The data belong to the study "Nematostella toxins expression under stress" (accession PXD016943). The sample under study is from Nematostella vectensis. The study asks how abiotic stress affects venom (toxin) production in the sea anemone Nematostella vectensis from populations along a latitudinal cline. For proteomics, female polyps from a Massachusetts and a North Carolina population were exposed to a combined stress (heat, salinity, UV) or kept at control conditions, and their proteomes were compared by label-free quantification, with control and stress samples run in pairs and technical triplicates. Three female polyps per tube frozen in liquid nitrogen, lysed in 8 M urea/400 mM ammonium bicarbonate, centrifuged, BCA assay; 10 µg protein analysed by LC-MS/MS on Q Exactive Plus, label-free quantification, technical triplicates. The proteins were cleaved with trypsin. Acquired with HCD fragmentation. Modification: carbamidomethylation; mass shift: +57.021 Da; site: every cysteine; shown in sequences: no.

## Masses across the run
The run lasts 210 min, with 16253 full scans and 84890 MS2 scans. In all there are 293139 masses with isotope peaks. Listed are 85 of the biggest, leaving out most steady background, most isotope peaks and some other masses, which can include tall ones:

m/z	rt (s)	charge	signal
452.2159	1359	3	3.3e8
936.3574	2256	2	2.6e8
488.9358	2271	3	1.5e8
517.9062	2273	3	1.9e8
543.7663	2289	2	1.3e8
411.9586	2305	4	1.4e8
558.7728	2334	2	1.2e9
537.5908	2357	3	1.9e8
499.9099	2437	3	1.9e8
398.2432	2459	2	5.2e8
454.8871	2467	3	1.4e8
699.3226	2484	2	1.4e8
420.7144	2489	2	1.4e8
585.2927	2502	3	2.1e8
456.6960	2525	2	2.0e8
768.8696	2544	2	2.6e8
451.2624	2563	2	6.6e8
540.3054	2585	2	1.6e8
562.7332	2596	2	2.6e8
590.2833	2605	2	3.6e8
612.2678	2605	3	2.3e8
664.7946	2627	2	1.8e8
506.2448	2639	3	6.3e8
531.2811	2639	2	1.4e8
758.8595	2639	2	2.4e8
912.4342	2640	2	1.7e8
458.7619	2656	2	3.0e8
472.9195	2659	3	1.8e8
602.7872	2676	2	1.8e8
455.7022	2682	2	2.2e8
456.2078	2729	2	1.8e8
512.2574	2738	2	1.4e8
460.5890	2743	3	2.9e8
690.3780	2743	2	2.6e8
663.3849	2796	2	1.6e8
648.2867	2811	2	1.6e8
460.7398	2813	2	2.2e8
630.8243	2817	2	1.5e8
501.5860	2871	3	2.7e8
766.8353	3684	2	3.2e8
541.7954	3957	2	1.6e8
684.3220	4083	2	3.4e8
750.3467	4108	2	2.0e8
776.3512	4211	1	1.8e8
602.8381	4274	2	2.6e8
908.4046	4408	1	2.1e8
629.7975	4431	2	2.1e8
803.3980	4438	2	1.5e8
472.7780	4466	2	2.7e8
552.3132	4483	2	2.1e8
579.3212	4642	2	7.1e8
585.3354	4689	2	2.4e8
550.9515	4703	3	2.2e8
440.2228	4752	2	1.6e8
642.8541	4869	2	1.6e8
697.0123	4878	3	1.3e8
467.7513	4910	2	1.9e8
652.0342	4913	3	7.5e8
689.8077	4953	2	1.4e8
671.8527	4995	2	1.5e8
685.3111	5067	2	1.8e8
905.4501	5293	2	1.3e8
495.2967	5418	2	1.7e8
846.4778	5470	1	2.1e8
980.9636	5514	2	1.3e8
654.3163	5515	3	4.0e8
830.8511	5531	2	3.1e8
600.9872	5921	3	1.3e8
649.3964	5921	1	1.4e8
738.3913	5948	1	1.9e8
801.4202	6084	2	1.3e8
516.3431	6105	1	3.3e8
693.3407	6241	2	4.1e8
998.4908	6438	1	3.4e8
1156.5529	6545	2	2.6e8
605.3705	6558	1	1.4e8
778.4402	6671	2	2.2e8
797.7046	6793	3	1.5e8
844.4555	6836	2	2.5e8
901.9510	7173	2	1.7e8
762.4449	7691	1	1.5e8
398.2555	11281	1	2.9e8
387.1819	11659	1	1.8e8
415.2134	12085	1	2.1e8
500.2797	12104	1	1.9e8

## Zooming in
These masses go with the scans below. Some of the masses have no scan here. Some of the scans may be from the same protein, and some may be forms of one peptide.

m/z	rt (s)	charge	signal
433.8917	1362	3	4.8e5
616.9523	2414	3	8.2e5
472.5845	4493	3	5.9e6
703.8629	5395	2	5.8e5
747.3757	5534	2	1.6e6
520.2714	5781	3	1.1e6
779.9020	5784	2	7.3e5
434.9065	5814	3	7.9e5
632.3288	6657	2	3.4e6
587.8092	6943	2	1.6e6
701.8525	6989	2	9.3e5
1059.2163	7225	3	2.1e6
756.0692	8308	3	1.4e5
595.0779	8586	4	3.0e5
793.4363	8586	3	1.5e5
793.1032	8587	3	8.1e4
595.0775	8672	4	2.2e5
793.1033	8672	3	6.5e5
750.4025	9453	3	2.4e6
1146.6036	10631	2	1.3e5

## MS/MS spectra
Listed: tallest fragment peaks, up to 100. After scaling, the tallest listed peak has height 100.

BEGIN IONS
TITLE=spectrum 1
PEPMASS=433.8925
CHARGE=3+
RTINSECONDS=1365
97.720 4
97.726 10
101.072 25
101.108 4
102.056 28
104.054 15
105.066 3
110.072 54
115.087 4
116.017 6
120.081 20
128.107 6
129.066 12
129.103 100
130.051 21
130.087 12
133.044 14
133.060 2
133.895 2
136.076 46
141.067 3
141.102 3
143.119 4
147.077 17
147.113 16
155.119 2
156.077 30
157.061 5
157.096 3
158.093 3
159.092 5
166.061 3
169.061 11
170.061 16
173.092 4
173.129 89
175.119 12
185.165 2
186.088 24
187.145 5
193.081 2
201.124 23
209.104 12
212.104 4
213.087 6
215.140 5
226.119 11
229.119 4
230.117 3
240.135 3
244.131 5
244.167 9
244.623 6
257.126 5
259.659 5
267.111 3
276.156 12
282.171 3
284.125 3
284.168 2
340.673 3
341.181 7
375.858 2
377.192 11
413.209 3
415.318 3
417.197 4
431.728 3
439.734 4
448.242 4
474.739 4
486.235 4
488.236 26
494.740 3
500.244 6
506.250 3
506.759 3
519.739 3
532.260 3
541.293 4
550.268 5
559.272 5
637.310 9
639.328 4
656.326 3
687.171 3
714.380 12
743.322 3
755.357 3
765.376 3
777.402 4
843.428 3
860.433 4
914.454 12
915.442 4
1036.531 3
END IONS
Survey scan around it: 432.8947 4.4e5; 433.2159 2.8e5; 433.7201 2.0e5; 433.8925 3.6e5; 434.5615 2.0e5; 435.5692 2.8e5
Peptide: TVGQAETLSEKH
Reliability: fairly high
Assignments:
101.072,Imm-Q
101.108,Imm-K
102.056,Imm-E
110.072,Imm-H
156.077,y1
173.129,a2
201.124,b2
240.135,b3-H2O
284.168,y2
413.209,y3
500.244,y4
550.268,y10^2+
714.380,y6
843.428,y7
914.454,y8

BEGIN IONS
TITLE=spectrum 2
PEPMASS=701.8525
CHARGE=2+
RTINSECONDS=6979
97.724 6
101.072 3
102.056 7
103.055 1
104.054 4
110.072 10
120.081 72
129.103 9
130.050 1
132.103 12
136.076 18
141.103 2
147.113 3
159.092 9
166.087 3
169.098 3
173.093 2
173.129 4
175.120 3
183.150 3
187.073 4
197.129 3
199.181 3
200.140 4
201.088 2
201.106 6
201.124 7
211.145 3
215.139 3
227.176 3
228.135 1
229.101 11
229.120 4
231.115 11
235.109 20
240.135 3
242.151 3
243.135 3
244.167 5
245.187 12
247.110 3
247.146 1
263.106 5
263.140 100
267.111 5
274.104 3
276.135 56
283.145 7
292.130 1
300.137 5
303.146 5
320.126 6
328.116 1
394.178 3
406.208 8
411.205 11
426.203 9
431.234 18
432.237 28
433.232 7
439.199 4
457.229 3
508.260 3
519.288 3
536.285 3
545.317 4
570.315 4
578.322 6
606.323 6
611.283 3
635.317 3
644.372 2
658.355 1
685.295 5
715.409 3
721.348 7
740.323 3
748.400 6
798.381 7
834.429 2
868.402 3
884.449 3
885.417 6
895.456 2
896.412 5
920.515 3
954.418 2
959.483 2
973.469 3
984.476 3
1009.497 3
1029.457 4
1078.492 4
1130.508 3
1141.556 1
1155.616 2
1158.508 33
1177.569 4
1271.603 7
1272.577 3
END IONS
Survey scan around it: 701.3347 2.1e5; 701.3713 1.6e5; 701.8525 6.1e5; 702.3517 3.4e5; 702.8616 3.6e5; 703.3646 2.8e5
Peptide: DFGVEHLSSGELL
Reliability: high
Assignments:
102.056,Imm-E
110.072,Imm-H
120.081,Imm-F
132.103,y1
227.176,y2-H2O
235.109,a2
245.187,y2
263.106,b2
274.104,int(SGE)
292.130,a3
320.126,b3
685.295,b6
798.381,b7
885.417,b8
1029.457,b10
1158.508,b11
1271.603,b12

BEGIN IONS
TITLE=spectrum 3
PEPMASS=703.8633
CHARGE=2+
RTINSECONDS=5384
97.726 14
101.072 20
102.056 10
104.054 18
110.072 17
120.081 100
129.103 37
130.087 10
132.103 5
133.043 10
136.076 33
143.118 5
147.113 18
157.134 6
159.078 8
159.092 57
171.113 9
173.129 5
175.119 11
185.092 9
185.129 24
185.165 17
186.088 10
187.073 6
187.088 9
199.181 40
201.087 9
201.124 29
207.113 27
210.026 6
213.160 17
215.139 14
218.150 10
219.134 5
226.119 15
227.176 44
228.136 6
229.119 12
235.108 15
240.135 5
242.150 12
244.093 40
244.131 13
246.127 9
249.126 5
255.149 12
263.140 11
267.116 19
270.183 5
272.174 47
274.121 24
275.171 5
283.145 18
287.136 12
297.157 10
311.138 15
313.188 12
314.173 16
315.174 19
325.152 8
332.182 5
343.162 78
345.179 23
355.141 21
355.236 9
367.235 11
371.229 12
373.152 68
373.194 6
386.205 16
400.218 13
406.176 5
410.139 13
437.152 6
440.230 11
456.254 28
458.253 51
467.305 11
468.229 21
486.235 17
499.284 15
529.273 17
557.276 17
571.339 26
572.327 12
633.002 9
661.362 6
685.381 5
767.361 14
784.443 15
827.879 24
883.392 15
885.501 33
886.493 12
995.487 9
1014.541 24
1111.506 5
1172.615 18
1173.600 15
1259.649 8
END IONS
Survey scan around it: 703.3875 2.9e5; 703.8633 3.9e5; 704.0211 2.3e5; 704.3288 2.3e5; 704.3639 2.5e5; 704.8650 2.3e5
Peptide: FSGTETNVIWPR
Reliability: high
Assignments:
102.056,Imm-E
120.081,Imm-F
159.092,Imm-W
175.119,y1
207.113,a2
235.108,b2
255.149,y2-NH3
272.174,y2
274.121,b3-H2O
458.253,y3
571.339,y4
784.443,y6
885.501,y7
1014.541,y8
1172.615,y10
1259.649,y11

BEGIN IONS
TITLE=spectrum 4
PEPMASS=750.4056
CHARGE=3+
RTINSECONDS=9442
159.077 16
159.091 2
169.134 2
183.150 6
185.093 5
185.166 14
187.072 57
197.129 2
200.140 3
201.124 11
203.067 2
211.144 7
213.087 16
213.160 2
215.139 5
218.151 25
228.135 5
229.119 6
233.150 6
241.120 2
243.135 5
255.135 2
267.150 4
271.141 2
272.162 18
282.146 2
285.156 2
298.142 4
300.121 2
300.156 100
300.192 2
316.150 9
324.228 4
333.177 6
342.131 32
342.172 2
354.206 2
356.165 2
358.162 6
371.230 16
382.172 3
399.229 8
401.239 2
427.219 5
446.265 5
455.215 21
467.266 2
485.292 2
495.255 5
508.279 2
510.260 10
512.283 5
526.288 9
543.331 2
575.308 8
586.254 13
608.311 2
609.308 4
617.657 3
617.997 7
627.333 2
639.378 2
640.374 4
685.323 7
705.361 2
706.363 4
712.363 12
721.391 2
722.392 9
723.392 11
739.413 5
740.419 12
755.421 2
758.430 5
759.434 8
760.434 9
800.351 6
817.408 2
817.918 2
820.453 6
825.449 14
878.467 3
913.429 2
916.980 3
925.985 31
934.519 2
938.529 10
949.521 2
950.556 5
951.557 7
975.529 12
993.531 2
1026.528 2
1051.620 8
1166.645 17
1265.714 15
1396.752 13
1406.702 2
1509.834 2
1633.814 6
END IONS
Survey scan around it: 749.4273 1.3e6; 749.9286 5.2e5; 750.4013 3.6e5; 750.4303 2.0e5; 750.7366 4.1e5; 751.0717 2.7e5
Peptide: GELVPDELMVDLILHELDAK
Reliability: fairly high
Assignments:
159.077,a2
169.134,int(VP-CO)
185.093,int(PD-CO)
185.166,int(LV-CO)
187.072,b2
197.129,int(VP)
200.140,y2-H2O
201.124,y2-NH3
213.087,int(PD)
213.160,int(LV)
215.139,int(EL-CO)
218.151,y2
229.119,int(DL)
243.135,int(EL)
272.162,a3
282.146,b3-H2O
300.156,b3
316.150,y3-NH3
333.177,y3
342.131,int(PDE)
358.162,int(DEL)
371.230,a4
399.229,b4
446.265,y4
455.215,int(PDEL)
575.308,y5
586.254,int(PDELM)
685.323,int(PDELMV)
712.363,y6
755.421,y13^2+
825.449,y7
916.980,y16-H2O^2+
925.985,y16^2+
938.529,y8
975.529,y17^2+
1051.620,y9
1166.645,y10
1265.714,y11
1396.752,y12
1509.834,y13

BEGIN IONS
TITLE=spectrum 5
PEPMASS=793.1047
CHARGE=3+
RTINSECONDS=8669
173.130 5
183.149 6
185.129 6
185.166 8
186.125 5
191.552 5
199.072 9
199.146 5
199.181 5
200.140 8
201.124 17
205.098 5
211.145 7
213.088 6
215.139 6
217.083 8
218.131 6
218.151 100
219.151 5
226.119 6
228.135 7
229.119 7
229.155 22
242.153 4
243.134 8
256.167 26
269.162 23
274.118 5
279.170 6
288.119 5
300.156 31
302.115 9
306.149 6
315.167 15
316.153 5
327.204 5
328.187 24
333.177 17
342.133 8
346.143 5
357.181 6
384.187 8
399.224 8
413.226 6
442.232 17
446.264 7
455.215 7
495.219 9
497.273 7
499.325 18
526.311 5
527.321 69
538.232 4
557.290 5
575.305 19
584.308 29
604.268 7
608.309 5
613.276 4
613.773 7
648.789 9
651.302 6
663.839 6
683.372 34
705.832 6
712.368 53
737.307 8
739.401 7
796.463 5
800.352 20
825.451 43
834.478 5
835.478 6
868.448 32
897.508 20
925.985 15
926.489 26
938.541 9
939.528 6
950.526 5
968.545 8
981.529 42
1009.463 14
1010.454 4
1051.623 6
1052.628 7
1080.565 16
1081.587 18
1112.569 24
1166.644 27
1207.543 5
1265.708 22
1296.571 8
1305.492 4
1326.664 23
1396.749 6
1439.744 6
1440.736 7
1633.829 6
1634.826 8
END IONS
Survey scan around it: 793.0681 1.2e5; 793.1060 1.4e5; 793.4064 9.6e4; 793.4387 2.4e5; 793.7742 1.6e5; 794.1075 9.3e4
Relative to scan 4, the neutral mass is about 128.10 Da heavier. Recurring here: that scan's y6, y7, y8, y9, y10, y11, y12 and y16^2+. Moved by the same mass: that scan's b2 to 315.167 (b3 here), b4 to 527.321 (b5 here).
Peptide: KGELVPDELMVDLILHELDAK
Reliability: high
Assignments:
186.125,b2
200.140,y2-H2O
201.124,y2-NH3
213.088,int(PD)
215.139,int(EL-CO)
218.151,y2
229.119,int(DL)
243.134,int(EL)
300.156,int(GEL)
315.167,b3
316.153,y3-NH3
328.187,int(VDL)
333.177,y3
342.133,int(PDE)
346.143,int(MVD)
399.224,int(GELV)
413.226,y7^2+
446.264,y4
455.215,int(PDEL)
495.219,int(HELD)
499.325,a5
526.311,y9^2+
527.321,b5
557.290,y5-H2O
575.305,y5
663.839,b12^2+
712.368,y6
739.401,b7
825.451,y7
868.448,b8
925.985,y16^2+
926.489,y16^2+ isotope
938.541,y8
981.529,b9
1051.623,y9
1052.628,y9 isotope
1080.565,b19^2+
1112.569,b10
1166.644,y10
1265.708,y11
1326.664,b12
1396.749,y12
1439.744,b13
1440.736,b13 isotope

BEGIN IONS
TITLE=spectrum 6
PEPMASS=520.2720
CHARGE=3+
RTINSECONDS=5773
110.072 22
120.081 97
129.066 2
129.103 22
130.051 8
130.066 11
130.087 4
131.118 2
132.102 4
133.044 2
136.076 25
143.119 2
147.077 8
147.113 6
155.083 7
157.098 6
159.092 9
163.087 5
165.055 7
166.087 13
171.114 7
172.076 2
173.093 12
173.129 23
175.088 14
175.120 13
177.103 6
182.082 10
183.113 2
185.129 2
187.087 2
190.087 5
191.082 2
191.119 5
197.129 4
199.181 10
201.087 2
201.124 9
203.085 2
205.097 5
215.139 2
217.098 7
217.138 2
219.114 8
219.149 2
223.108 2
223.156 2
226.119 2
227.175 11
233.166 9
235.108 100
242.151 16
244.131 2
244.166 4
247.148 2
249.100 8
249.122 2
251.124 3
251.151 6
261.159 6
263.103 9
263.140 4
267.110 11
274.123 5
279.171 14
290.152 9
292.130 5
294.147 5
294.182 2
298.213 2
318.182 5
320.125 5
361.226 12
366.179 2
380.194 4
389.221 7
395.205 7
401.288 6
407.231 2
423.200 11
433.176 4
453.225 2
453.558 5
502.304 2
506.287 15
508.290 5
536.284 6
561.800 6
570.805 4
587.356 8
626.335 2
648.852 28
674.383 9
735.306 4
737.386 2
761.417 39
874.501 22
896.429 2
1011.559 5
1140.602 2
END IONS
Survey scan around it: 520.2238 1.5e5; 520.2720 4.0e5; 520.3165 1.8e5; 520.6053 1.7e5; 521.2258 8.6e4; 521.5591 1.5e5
Compared with scan 2, this peptide measures about 156.10 Da heavier. Shared peaks include that scan's b2 and b3. Shifted by that mass: scan 2's y2 to 401.288 (y3 here).
Peptide: DFGVEHLSSGELLR
Reliability: high
Assignments:
110.072,Imm-H
120.081,Imm-F
129.103,int(GV-CO)
157.098,int(GV)
173.129,int(LS-CO)
175.120,y1
177.103,int(FG-CO)
183.113,int(LS-H2O)
199.181,int(LL-CO)
201.124,int(LS)
205.097,int(FG)
223.156,int(HL-CO)
227.175,int(LL)
235.108,a2
249.100,int(EH-H2O)
251.151,int(HL)
263.103,b2
267.110,int(EH)
292.130,a3
294.182,y5^2+
320.125,b3
366.179,int(VEH)
380.194,int(EHL)
401.288,y3
423.200,int(GVEH)
506.287,y9^2+
561.800,y10-H2O^2+
570.805,y10^2+
587.356,y5
648.852,y12^2+
674.383,y6
761.417,y7
874.501,y8
1011.559,y9
1140.602,y10

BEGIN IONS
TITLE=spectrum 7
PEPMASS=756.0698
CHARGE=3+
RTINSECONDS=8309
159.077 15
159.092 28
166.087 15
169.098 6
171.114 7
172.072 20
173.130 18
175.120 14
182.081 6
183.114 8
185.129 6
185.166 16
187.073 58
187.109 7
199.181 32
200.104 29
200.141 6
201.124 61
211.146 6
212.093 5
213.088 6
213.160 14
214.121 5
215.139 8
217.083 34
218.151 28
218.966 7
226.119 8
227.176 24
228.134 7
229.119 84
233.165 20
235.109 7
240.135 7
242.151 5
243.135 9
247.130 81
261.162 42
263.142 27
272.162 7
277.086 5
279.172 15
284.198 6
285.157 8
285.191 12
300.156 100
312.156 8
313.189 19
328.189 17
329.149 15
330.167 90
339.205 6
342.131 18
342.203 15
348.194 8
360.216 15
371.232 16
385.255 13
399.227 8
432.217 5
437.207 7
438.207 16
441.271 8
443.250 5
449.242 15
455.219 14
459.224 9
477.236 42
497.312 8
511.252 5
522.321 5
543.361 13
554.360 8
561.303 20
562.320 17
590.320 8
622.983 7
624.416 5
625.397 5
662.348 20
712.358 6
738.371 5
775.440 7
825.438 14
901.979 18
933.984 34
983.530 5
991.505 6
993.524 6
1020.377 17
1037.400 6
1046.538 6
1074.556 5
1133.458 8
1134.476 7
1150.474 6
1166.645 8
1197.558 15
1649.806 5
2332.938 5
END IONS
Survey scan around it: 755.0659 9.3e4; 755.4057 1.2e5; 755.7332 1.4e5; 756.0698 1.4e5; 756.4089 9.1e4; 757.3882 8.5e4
Peptide: GELVPDELM(ox)VDLILHELDAK isolated at M+1
Reliability: medium
Not ruled out: GELVP(ox)DELMVDLILHELDAK isolated at M+1, very low
The peaks do not settle the modification site.
Assignments under the best match:
159.077,a2
187.073,b2
200.141,y2-H2O
201.124,y2-NH3
218.151,y2
272.162,a3
300.156,b3
312.156,int(VPD)
328.189,int(VDL)
342.131,int(PDE)
342.203,int(ELV)
371.232,a4
399.227,b4
441.271,int(VDLI)
712.358,y6
825.438,y7
901.979,y16-CH4SO^2+
933.984,y16^2+
983.530,y17^2+
1166.645,y10

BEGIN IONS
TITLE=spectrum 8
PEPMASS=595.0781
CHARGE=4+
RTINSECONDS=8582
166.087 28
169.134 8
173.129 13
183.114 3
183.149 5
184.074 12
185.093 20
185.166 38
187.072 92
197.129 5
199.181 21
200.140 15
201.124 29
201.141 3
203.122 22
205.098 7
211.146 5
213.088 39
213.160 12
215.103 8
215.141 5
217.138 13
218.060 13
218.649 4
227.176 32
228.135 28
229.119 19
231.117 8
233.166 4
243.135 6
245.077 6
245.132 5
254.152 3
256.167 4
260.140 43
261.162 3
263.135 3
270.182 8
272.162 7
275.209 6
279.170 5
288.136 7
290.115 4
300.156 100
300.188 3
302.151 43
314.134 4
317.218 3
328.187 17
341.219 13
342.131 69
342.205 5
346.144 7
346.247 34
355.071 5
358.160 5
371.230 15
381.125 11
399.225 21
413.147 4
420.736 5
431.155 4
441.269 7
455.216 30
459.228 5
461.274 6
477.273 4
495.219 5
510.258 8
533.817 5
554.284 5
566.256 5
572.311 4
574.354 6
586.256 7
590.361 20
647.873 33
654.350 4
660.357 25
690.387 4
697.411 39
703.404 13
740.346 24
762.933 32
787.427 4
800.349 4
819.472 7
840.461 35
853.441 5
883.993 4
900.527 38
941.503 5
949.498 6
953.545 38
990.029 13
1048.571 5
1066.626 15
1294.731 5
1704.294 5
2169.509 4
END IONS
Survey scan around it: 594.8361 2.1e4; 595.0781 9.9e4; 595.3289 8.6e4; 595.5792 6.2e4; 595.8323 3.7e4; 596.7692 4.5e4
Against scan 4, this peptide measures about 128.09 Da heavier. The peaks in common include that scan's b2, b3 and b4. Shifted by that mass: that scan's y2 to 346.247 (y3 here), y3 to 461.274 (y4 here), y4 to 574.354 (y5 here), y5 to 703.404 (y6 here), y6 to 840.461 (y7 here).
Peptide: GELVPDELMVDLILHELDAKK
Reliability: high
Assignments:
169.134,int(VP-CO)
185.093,int(PD-CO)
185.166,int(LV-CO)
187.072,b2
197.129,int(VP)
199.181,int(LI-CO)
200.140,int(AK)
201.124,int(DL-CO)
203.122,int(MV-CO)
213.088,int(PD)
213.160,int(LV)
215.103,int(VD)
215.141,int(EL-CO)
217.138,int(LM-CO)
227.176,int(LI)
229.119,int(DL)
231.117,int(MV)
243.135,int(EL)
245.077,int(DE)
245.132,int(LM)
272.162,a3
275.209,y2
279.170,y5-NH3^2+
300.156,b3
328.187,int(VDL)
342.131,int(PDE)
342.205,int(ELV)
346.144,int(MVD)
346.247,y3
358.160,int(DEL)
371.230,a4
399.225,b4
420.736,y7^2+
441.269,int(VDLI)
455.216,int(PDEL)
459.228,int(LMVD)
461.274,y4
477.273,y8^2+
495.219,int(HELD)
533.817,y9^2+
574.354,y5
586.256,int(PDELM)
590.361,y10^2+
647.873,y11^2+
660.357,y17^3+
697.411,y12^2+
703.404,y6
740.346,b7
762.933,y13^2+
819.472,y14^2+
840.461,y7
853.441,b8
883.993,y15^2+
941.503,y16^2+
953.545,y8
990.029,y17^2+
1066.626,y9
1294.731,y11

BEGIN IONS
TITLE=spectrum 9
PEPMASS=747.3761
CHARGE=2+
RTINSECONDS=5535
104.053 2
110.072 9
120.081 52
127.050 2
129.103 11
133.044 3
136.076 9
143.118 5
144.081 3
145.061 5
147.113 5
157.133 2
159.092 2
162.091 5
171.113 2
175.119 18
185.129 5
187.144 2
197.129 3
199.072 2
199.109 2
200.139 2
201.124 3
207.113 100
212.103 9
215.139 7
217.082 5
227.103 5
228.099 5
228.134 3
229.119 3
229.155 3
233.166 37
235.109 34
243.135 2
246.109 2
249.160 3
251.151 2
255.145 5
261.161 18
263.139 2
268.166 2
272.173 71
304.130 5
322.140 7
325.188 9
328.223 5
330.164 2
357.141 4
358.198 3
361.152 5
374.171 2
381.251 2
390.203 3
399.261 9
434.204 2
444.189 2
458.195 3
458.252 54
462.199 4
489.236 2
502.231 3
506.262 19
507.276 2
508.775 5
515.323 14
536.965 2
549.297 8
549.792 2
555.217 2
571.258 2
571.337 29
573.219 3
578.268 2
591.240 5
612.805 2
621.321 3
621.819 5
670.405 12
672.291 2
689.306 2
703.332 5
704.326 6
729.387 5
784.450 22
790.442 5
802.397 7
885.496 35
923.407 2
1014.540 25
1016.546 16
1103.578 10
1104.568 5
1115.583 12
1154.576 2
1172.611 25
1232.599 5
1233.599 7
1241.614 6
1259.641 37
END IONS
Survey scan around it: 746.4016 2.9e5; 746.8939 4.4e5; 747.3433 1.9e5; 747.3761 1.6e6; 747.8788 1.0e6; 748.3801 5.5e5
Relative to scan 3, this peptide measures about 87.03 Da heavier. Recurring here: scan 3's y2, y3, y4, y6, y7, y8, y10 and y11. Shifted by that mass: that scan's b2 to 322.140 (b3 here).
Peptide: SFSGTETNVIWPR
Reliability: high
Assignments:
120.081,Imm-F
127.050,int(SG-H2O)
145.061,int(SG)
159.092,Imm-W
175.119,y1
207.113,a2
228.099,int(SGT-H2O)
235.109,b2
246.109,int(SGT)
255.145,y2-NH3
272.173,y2
304.130,b3-H2O
322.140,b3
361.152,b4-H2O
458.252,y3
462.199,b5-H2O
549.297,y9-H2O^2+
571.337,y4
591.240,b6-H2O
621.321,y11-H2O^2+
670.405,y5
784.450,y6
885.496,y7
923.407,b9
1014.540,y8
1115.583,y9
1172.611,y10
1259.641,y11

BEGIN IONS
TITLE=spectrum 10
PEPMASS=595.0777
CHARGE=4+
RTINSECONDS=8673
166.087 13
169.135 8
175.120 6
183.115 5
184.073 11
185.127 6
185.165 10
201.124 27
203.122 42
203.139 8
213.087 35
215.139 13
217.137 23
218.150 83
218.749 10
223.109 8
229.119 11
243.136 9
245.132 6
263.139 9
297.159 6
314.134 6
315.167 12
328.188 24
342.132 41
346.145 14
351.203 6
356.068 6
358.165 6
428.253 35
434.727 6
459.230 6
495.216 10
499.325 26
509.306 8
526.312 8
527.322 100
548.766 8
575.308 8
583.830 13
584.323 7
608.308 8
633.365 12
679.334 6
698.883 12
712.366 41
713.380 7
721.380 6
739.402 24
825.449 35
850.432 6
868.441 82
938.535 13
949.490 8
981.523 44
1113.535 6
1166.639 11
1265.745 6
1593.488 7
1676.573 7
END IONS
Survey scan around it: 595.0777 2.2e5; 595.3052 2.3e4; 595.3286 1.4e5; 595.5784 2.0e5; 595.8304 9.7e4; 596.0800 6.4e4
The same neutral mass as scan 5, at another charge and at about the same time. Recurring here: scan 5's b9, y2, y5, y6, y7, y8, y9^2+ and y10.
Peptide: KGELVPDELMVDLILHELDAK
Reliability: high
Assignments:
201.124,y2-NH3
213.087,int(PD)
215.139,int(EL-CO)
217.137,int(LM-CO)
218.150,y2
229.119,int(DL)
243.136,int(EL)
245.132,int(LM)
297.159,b3-H2O
315.167,b3
328.188,int(VDL)
342.132,int(PDE)
346.145,int(MVD)
358.165,int(DEL)
428.253,b4
434.727,b8^2+
459.230,int(LMVD)
499.325,a5
509.306,b5-H2O
526.312,y9^2+
527.322,b5
575.308,y5
583.830,y10^2+
633.365,y11^2+
698.883,y12^2+
712.366,y6
739.402,b7
825.449,y7
850.432,b8-H2O
868.441,b8
938.535,y8
981.523,b9
1166.639,y10

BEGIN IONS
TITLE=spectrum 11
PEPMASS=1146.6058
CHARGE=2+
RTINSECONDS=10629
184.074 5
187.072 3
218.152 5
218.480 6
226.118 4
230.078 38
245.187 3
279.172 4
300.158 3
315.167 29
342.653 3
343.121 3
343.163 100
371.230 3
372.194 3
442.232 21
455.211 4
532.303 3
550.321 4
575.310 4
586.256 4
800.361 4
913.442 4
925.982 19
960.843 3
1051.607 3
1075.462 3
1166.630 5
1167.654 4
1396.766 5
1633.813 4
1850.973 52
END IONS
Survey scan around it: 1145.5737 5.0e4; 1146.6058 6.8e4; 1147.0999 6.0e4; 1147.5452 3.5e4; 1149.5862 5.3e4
Peptide: (carb)-GELVPDELMVDLILHELDAK
Reliability: very low
Assignments:
187.072,int(DA)
218.152,y2
230.078,b2
300.158,int(LDA)
315.167,a3
343.163,b3
442.232,b4
575.310,y5
586.256,int(PDELM)
925.982,y16^2+
1051.607,y9
1166.630,y10
1396.766,y12
1850.973,y16

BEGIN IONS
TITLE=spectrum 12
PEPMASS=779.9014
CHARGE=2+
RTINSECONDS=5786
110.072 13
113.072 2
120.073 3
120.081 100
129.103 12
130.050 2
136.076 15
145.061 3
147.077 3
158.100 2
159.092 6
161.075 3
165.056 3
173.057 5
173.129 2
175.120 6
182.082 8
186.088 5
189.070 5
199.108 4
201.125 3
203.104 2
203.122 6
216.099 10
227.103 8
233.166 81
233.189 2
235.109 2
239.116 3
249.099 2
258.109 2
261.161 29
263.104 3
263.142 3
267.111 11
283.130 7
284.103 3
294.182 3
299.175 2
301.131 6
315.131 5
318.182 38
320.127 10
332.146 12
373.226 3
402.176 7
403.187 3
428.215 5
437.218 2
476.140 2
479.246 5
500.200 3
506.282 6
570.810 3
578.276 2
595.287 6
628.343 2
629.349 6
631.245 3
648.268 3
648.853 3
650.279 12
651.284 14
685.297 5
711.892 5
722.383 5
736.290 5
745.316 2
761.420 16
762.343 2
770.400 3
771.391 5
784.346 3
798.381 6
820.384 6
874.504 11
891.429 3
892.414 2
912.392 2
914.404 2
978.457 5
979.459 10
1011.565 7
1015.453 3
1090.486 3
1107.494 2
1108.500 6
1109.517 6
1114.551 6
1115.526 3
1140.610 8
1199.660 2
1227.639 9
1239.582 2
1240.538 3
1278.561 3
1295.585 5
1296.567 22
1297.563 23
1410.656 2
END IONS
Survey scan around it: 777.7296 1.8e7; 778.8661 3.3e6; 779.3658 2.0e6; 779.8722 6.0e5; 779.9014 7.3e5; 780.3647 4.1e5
Same neutral mass as scan 6, at another charge and at about the same time. The peaks in common include scan 6's y1, y7, y8, y9, y9^2+, y10, y10^2+ and y12^2+.
Peptide: DFGVEHLSSGELLR
Reliability: high
Assignments:
110.072,Imm-H
120.081,Imm-F
175.120,y1
235.109,a2
263.104,b2
320.127,b3
506.282,y9^2+
570.810,y10^2+
648.853,y12^2+
685.297,b6
722.383,y13^2+
761.420,y7
771.391,precursor-NH3^2+
798.381,b7
874.504,y8
1011.565,y9
1140.610,y10

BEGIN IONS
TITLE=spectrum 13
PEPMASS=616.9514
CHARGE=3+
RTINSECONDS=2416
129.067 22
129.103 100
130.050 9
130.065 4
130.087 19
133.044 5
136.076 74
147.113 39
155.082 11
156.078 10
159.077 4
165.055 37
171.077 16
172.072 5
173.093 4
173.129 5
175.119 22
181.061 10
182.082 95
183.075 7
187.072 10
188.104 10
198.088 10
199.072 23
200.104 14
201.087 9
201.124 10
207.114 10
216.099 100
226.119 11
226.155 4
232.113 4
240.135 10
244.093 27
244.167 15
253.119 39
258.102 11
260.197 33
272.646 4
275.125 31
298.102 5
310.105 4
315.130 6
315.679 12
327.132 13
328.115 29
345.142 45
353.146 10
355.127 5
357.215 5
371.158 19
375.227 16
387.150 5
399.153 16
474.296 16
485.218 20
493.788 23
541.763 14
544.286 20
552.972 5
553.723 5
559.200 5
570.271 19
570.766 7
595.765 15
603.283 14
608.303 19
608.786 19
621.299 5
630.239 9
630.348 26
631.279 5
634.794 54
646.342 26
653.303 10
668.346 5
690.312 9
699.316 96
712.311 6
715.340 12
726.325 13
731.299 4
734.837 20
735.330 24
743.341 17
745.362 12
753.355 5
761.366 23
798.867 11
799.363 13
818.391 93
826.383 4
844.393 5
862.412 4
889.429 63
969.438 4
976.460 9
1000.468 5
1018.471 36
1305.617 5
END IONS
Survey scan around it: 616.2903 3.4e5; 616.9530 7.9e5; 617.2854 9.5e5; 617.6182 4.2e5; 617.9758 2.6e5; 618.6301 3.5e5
Peptide: HHVQNHTDLGEEAQAY
Reliability: high
Assignments:
136.076,Imm-Y
182.082,y1
253.119,y2
275.125,b2
387.150,int(GEEA)
485.218,b8^2+
541.763,b9^2+
570.271,b10^2+
634.794,b11^2+
690.312,b12-H2O^2+
699.316,b12^2+
726.325,b13-NH3^2+
734.837,b13^2+
753.355,b6
798.867,b14^2+
799.363,b14^2+ isotope
969.438,b8

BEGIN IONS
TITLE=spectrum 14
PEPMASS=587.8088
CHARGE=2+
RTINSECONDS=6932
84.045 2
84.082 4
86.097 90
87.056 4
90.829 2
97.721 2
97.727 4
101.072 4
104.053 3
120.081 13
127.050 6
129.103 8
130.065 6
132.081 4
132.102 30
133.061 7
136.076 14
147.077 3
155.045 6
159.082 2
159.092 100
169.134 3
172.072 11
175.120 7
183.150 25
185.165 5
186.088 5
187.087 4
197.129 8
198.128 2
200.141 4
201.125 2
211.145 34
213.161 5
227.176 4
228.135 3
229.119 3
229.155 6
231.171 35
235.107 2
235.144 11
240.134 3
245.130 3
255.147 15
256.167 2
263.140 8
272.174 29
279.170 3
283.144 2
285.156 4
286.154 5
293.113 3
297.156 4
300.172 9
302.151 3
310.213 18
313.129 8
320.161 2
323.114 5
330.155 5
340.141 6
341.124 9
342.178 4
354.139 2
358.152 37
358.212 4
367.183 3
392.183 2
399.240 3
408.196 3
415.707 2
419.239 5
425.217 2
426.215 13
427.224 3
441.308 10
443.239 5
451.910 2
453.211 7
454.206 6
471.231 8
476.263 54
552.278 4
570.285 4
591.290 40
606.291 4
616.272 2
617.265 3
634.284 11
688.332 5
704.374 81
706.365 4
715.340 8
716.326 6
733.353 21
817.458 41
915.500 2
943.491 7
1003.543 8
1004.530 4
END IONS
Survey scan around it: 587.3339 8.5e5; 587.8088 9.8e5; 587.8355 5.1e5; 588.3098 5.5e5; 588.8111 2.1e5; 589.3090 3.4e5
Peptide: GNWLLDGFPR
Reliability: high
Assignments:
86.097,Imm-L/I
87.056,Imm-N
120.081,Imm-F
155.045,b2-NH3
159.092,Imm-W
172.072,b2
175.120,y1
201.125,int(LD-CO)
227.176,int(LL)
229.119,int(LD)
245.130,int(FP)
255.147,y2-NH3
272.174,y2
300.172,int(WL)
302.151,int(GFP)
330.155,a3
340.141,b3-H2O
341.124,b3-NH3
358.152,b3
419.239,y3
443.239,a4
454.206,b4-NH3
471.231,b4
476.263,y4
591.290,y5
704.374,y6
817.458,y7
1003.543,y8

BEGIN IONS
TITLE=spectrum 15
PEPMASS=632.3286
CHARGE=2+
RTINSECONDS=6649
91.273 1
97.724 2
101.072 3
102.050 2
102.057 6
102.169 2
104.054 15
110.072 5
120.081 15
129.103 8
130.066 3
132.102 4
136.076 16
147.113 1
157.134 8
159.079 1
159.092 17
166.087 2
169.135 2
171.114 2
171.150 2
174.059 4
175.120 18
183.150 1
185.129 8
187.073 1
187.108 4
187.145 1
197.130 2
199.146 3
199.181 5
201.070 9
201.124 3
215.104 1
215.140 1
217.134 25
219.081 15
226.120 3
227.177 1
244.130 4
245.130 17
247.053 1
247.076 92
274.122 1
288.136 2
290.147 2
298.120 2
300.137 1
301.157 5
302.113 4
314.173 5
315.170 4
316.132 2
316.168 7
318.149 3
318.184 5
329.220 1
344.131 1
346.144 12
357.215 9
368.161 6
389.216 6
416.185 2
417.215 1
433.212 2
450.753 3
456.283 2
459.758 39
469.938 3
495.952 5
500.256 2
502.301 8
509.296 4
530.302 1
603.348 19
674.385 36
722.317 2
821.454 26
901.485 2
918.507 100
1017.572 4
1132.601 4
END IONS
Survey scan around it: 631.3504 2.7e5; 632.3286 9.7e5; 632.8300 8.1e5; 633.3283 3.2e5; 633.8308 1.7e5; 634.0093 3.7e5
Peptide: MDVPFATIVDR
Reliability: high
Assignments:
104.054,Imm-M
120.081,Imm-F
169.135,int(VP-CO)
175.120,y1
187.108,int(DV-CO)
187.145,int(TI-CO)
197.130,int(VP)
215.104,int(DV)
215.140,int(TI)
217.134,int(PF-CO)
219.081,a2
245.130,int(PF)
247.076,b2
290.147,y2
316.168,int(PFA)
318.149,a3
346.144,b3
389.216,y3
417.215,int(PFAT)
450.753,y8-H2O^2+
459.758,y8^2+
502.301,y4
509.296,y9^2+
530.302,int(PFATI)
603.348,y5
674.385,y6
821.454,y7
901.485,y8-NH3
918.507,y8
1017.572,y9
1132.601,y10

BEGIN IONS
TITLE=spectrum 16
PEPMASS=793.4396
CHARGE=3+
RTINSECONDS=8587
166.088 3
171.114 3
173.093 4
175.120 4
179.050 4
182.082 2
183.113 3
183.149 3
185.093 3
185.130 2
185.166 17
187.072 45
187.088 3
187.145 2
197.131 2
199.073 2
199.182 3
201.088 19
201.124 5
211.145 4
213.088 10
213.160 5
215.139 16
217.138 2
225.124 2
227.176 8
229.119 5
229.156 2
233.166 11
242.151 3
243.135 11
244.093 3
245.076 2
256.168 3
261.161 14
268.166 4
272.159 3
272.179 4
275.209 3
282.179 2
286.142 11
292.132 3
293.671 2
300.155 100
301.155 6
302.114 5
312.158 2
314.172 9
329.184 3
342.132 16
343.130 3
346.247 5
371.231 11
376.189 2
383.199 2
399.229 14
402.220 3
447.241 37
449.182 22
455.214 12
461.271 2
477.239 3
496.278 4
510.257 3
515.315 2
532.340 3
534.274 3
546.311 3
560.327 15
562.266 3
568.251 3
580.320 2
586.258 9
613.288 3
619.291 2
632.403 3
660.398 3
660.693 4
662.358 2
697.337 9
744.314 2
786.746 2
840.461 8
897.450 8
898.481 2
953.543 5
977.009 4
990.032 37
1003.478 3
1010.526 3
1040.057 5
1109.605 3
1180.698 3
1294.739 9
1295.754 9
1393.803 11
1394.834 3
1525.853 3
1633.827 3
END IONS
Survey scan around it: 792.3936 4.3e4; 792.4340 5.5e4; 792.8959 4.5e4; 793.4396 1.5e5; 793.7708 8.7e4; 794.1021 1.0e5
Peptide: GELVPDELMVDLILHELDAKK isolated at M+1
Reliability: fairly high
Assignments:
187.072,b2
272.159,a3
275.209,y2
300.155,b3
312.158,int(VPD)
342.132,int(PDE)
346.247,y3
371.231,a4
399.229,b4
455.214,int(PDEL)
461.271,y4
496.278,b5
586.258,int(PDELM)
840.461,y7
953.543,y8
990.032,y17^2+
1294.739,y11
1393.803,y12

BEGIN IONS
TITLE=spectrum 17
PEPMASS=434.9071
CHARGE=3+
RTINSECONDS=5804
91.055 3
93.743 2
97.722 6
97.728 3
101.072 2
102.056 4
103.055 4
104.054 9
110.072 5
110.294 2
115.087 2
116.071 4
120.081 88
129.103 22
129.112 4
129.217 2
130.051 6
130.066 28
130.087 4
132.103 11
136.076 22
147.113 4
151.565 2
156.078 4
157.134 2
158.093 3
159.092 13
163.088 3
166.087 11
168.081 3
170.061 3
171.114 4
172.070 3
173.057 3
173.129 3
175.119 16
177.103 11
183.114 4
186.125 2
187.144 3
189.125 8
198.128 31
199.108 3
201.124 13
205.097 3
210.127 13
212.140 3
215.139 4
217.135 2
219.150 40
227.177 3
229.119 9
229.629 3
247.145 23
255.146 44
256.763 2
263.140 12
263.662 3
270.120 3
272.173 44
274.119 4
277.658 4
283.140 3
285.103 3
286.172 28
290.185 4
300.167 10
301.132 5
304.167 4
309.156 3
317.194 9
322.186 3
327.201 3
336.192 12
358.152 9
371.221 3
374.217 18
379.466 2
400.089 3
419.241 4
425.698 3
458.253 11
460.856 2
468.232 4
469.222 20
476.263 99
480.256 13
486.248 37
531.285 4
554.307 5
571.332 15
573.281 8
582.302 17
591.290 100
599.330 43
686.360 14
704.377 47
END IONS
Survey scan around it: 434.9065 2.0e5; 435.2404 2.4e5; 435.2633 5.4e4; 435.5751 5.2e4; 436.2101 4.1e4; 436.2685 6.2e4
Relative to scan 14, the neutral mass is about 128.10 Da heavier. Recurring here: scan 14's y1, y2, y3, y4, y5 and y6. Moved by the same mass: scan 14's b2 to 300.167 (b3 here), b3 to 486.248 (b4 here), b4 to 599.330 (b5 here).
Peptide: KGNWLLDGFPR
Reliability: high
Assignments:
120.081,Imm-F
158.093,y1-NH3
159.092,Imm-W
172.070,int(GN)
173.057,int(DG)
175.119,y1
177.103,int(GF-CO)
186.125,b2
201.124,int(LD-CO)
205.097,int(GF)
210.127,y3^2+
227.177,int(LL)
229.119,int(LD)
255.146,y2-NH3
272.173,y2
283.140,b3-NH3
300.167,b3
301.132,int(NW)
358.152,int(GNW)
419.241,y3
458.253,y4-H2O
468.232,b4-H2O
469.222,b4-NH3
476.263,y4
486.248,b4
573.281,y5-H2O
582.302,b5-NH3
591.290,y5
599.330,b5
686.360,y6-H2O
704.377,y6

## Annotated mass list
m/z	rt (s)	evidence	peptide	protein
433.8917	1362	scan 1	TVGQAETLSEKH	GTP:AMP phosphotransferase, mitochondrial (A7S170)
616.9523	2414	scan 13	HHVQNHTDLGEEAQAY	GTP:AMP phosphotransferase, mitochondrial (A7S170)
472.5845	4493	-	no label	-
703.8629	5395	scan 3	FSGTETNVIWPR	GTP:AMP phosphotransferase, mitochondrial (A7S170)
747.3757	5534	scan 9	SFSGTETNVIWPR	GTP:AMP phosphotransferase, mitochondrial (A7S170)
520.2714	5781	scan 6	DFGVEHLSSGELLR	GTP:AMP phosphotransferase, mitochondrial (A7S170)
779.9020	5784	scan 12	DFGVEHLSSGELLR	GTP:AMP phosphotransferase, mitochondrial (A7S170)
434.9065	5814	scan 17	KGNWLLDGFPR	GTP:AMP phosphotransferase, mitochondrial (A7S170)
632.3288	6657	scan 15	MDVPFATIVDR	GTP:AMP phosphotransferase, mitochondrial (A7S170)
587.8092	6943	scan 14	GNWLLDGFPR	GTP:AMP phosphotransferase, mitochondrial (A7S170)
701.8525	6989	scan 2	DFGVEHLSSGELL	GTP:AMP phosphotransferase, mitochondrial (A7S170)
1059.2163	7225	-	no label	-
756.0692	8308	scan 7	GELVPDELM(ox)VDLILHELDAK isolated at M+1 (uncertain)	GTP:AMP phosphotransferase, mitochondrial (A7S170), if the peptide is right
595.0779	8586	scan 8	GELVPDELMVDLILHELDAKK	GTP:AMP phosphotransferase, mitochondrial (A7S170)
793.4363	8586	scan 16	GELVPDELMVDLILHELDAKK isolated at M+1	GTP:AMP phosphotransferase, mitochondrial (A7S170)
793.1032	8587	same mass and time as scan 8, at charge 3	GELVPDELMVDLILHELDAKK	GTP:AMP phosphotransferase, mitochondrial (A7S170)
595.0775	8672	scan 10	KGELVPDELMVDLILHELDAK	GTP:AMP phosphotransferase, mitochondrial (A7S170)
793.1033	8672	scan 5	KGELVPDELMVDLILHELDAK	GTP:AMP phosphotransferase, mitochondrial (A7S170)
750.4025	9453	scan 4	GELVPDELMVDLILHELDAK	GTP:AMP phosphotransferase, mitochondrial (A7S170)
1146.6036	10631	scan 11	(carb)-GELVPDELMVDLILHELDAK (only a guess)	GTP:AMP phosphotransferase, mitochondrial (A7S170), if the peptide is right

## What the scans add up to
- Scans 1, 2, 3, 4, 5, 6, 8, 9, 10, 12, 13, 14, 15, 16 and 17: 12 peptides of GTP:AMP phosphotransferase, mitochondrial (NEMVEDRAFT_v1g184404, A7S170). These scans cover residues 18-47, 50-93, 101-111 and 182-194 of its 206 residues. Scans 7 and 11 may belong here too.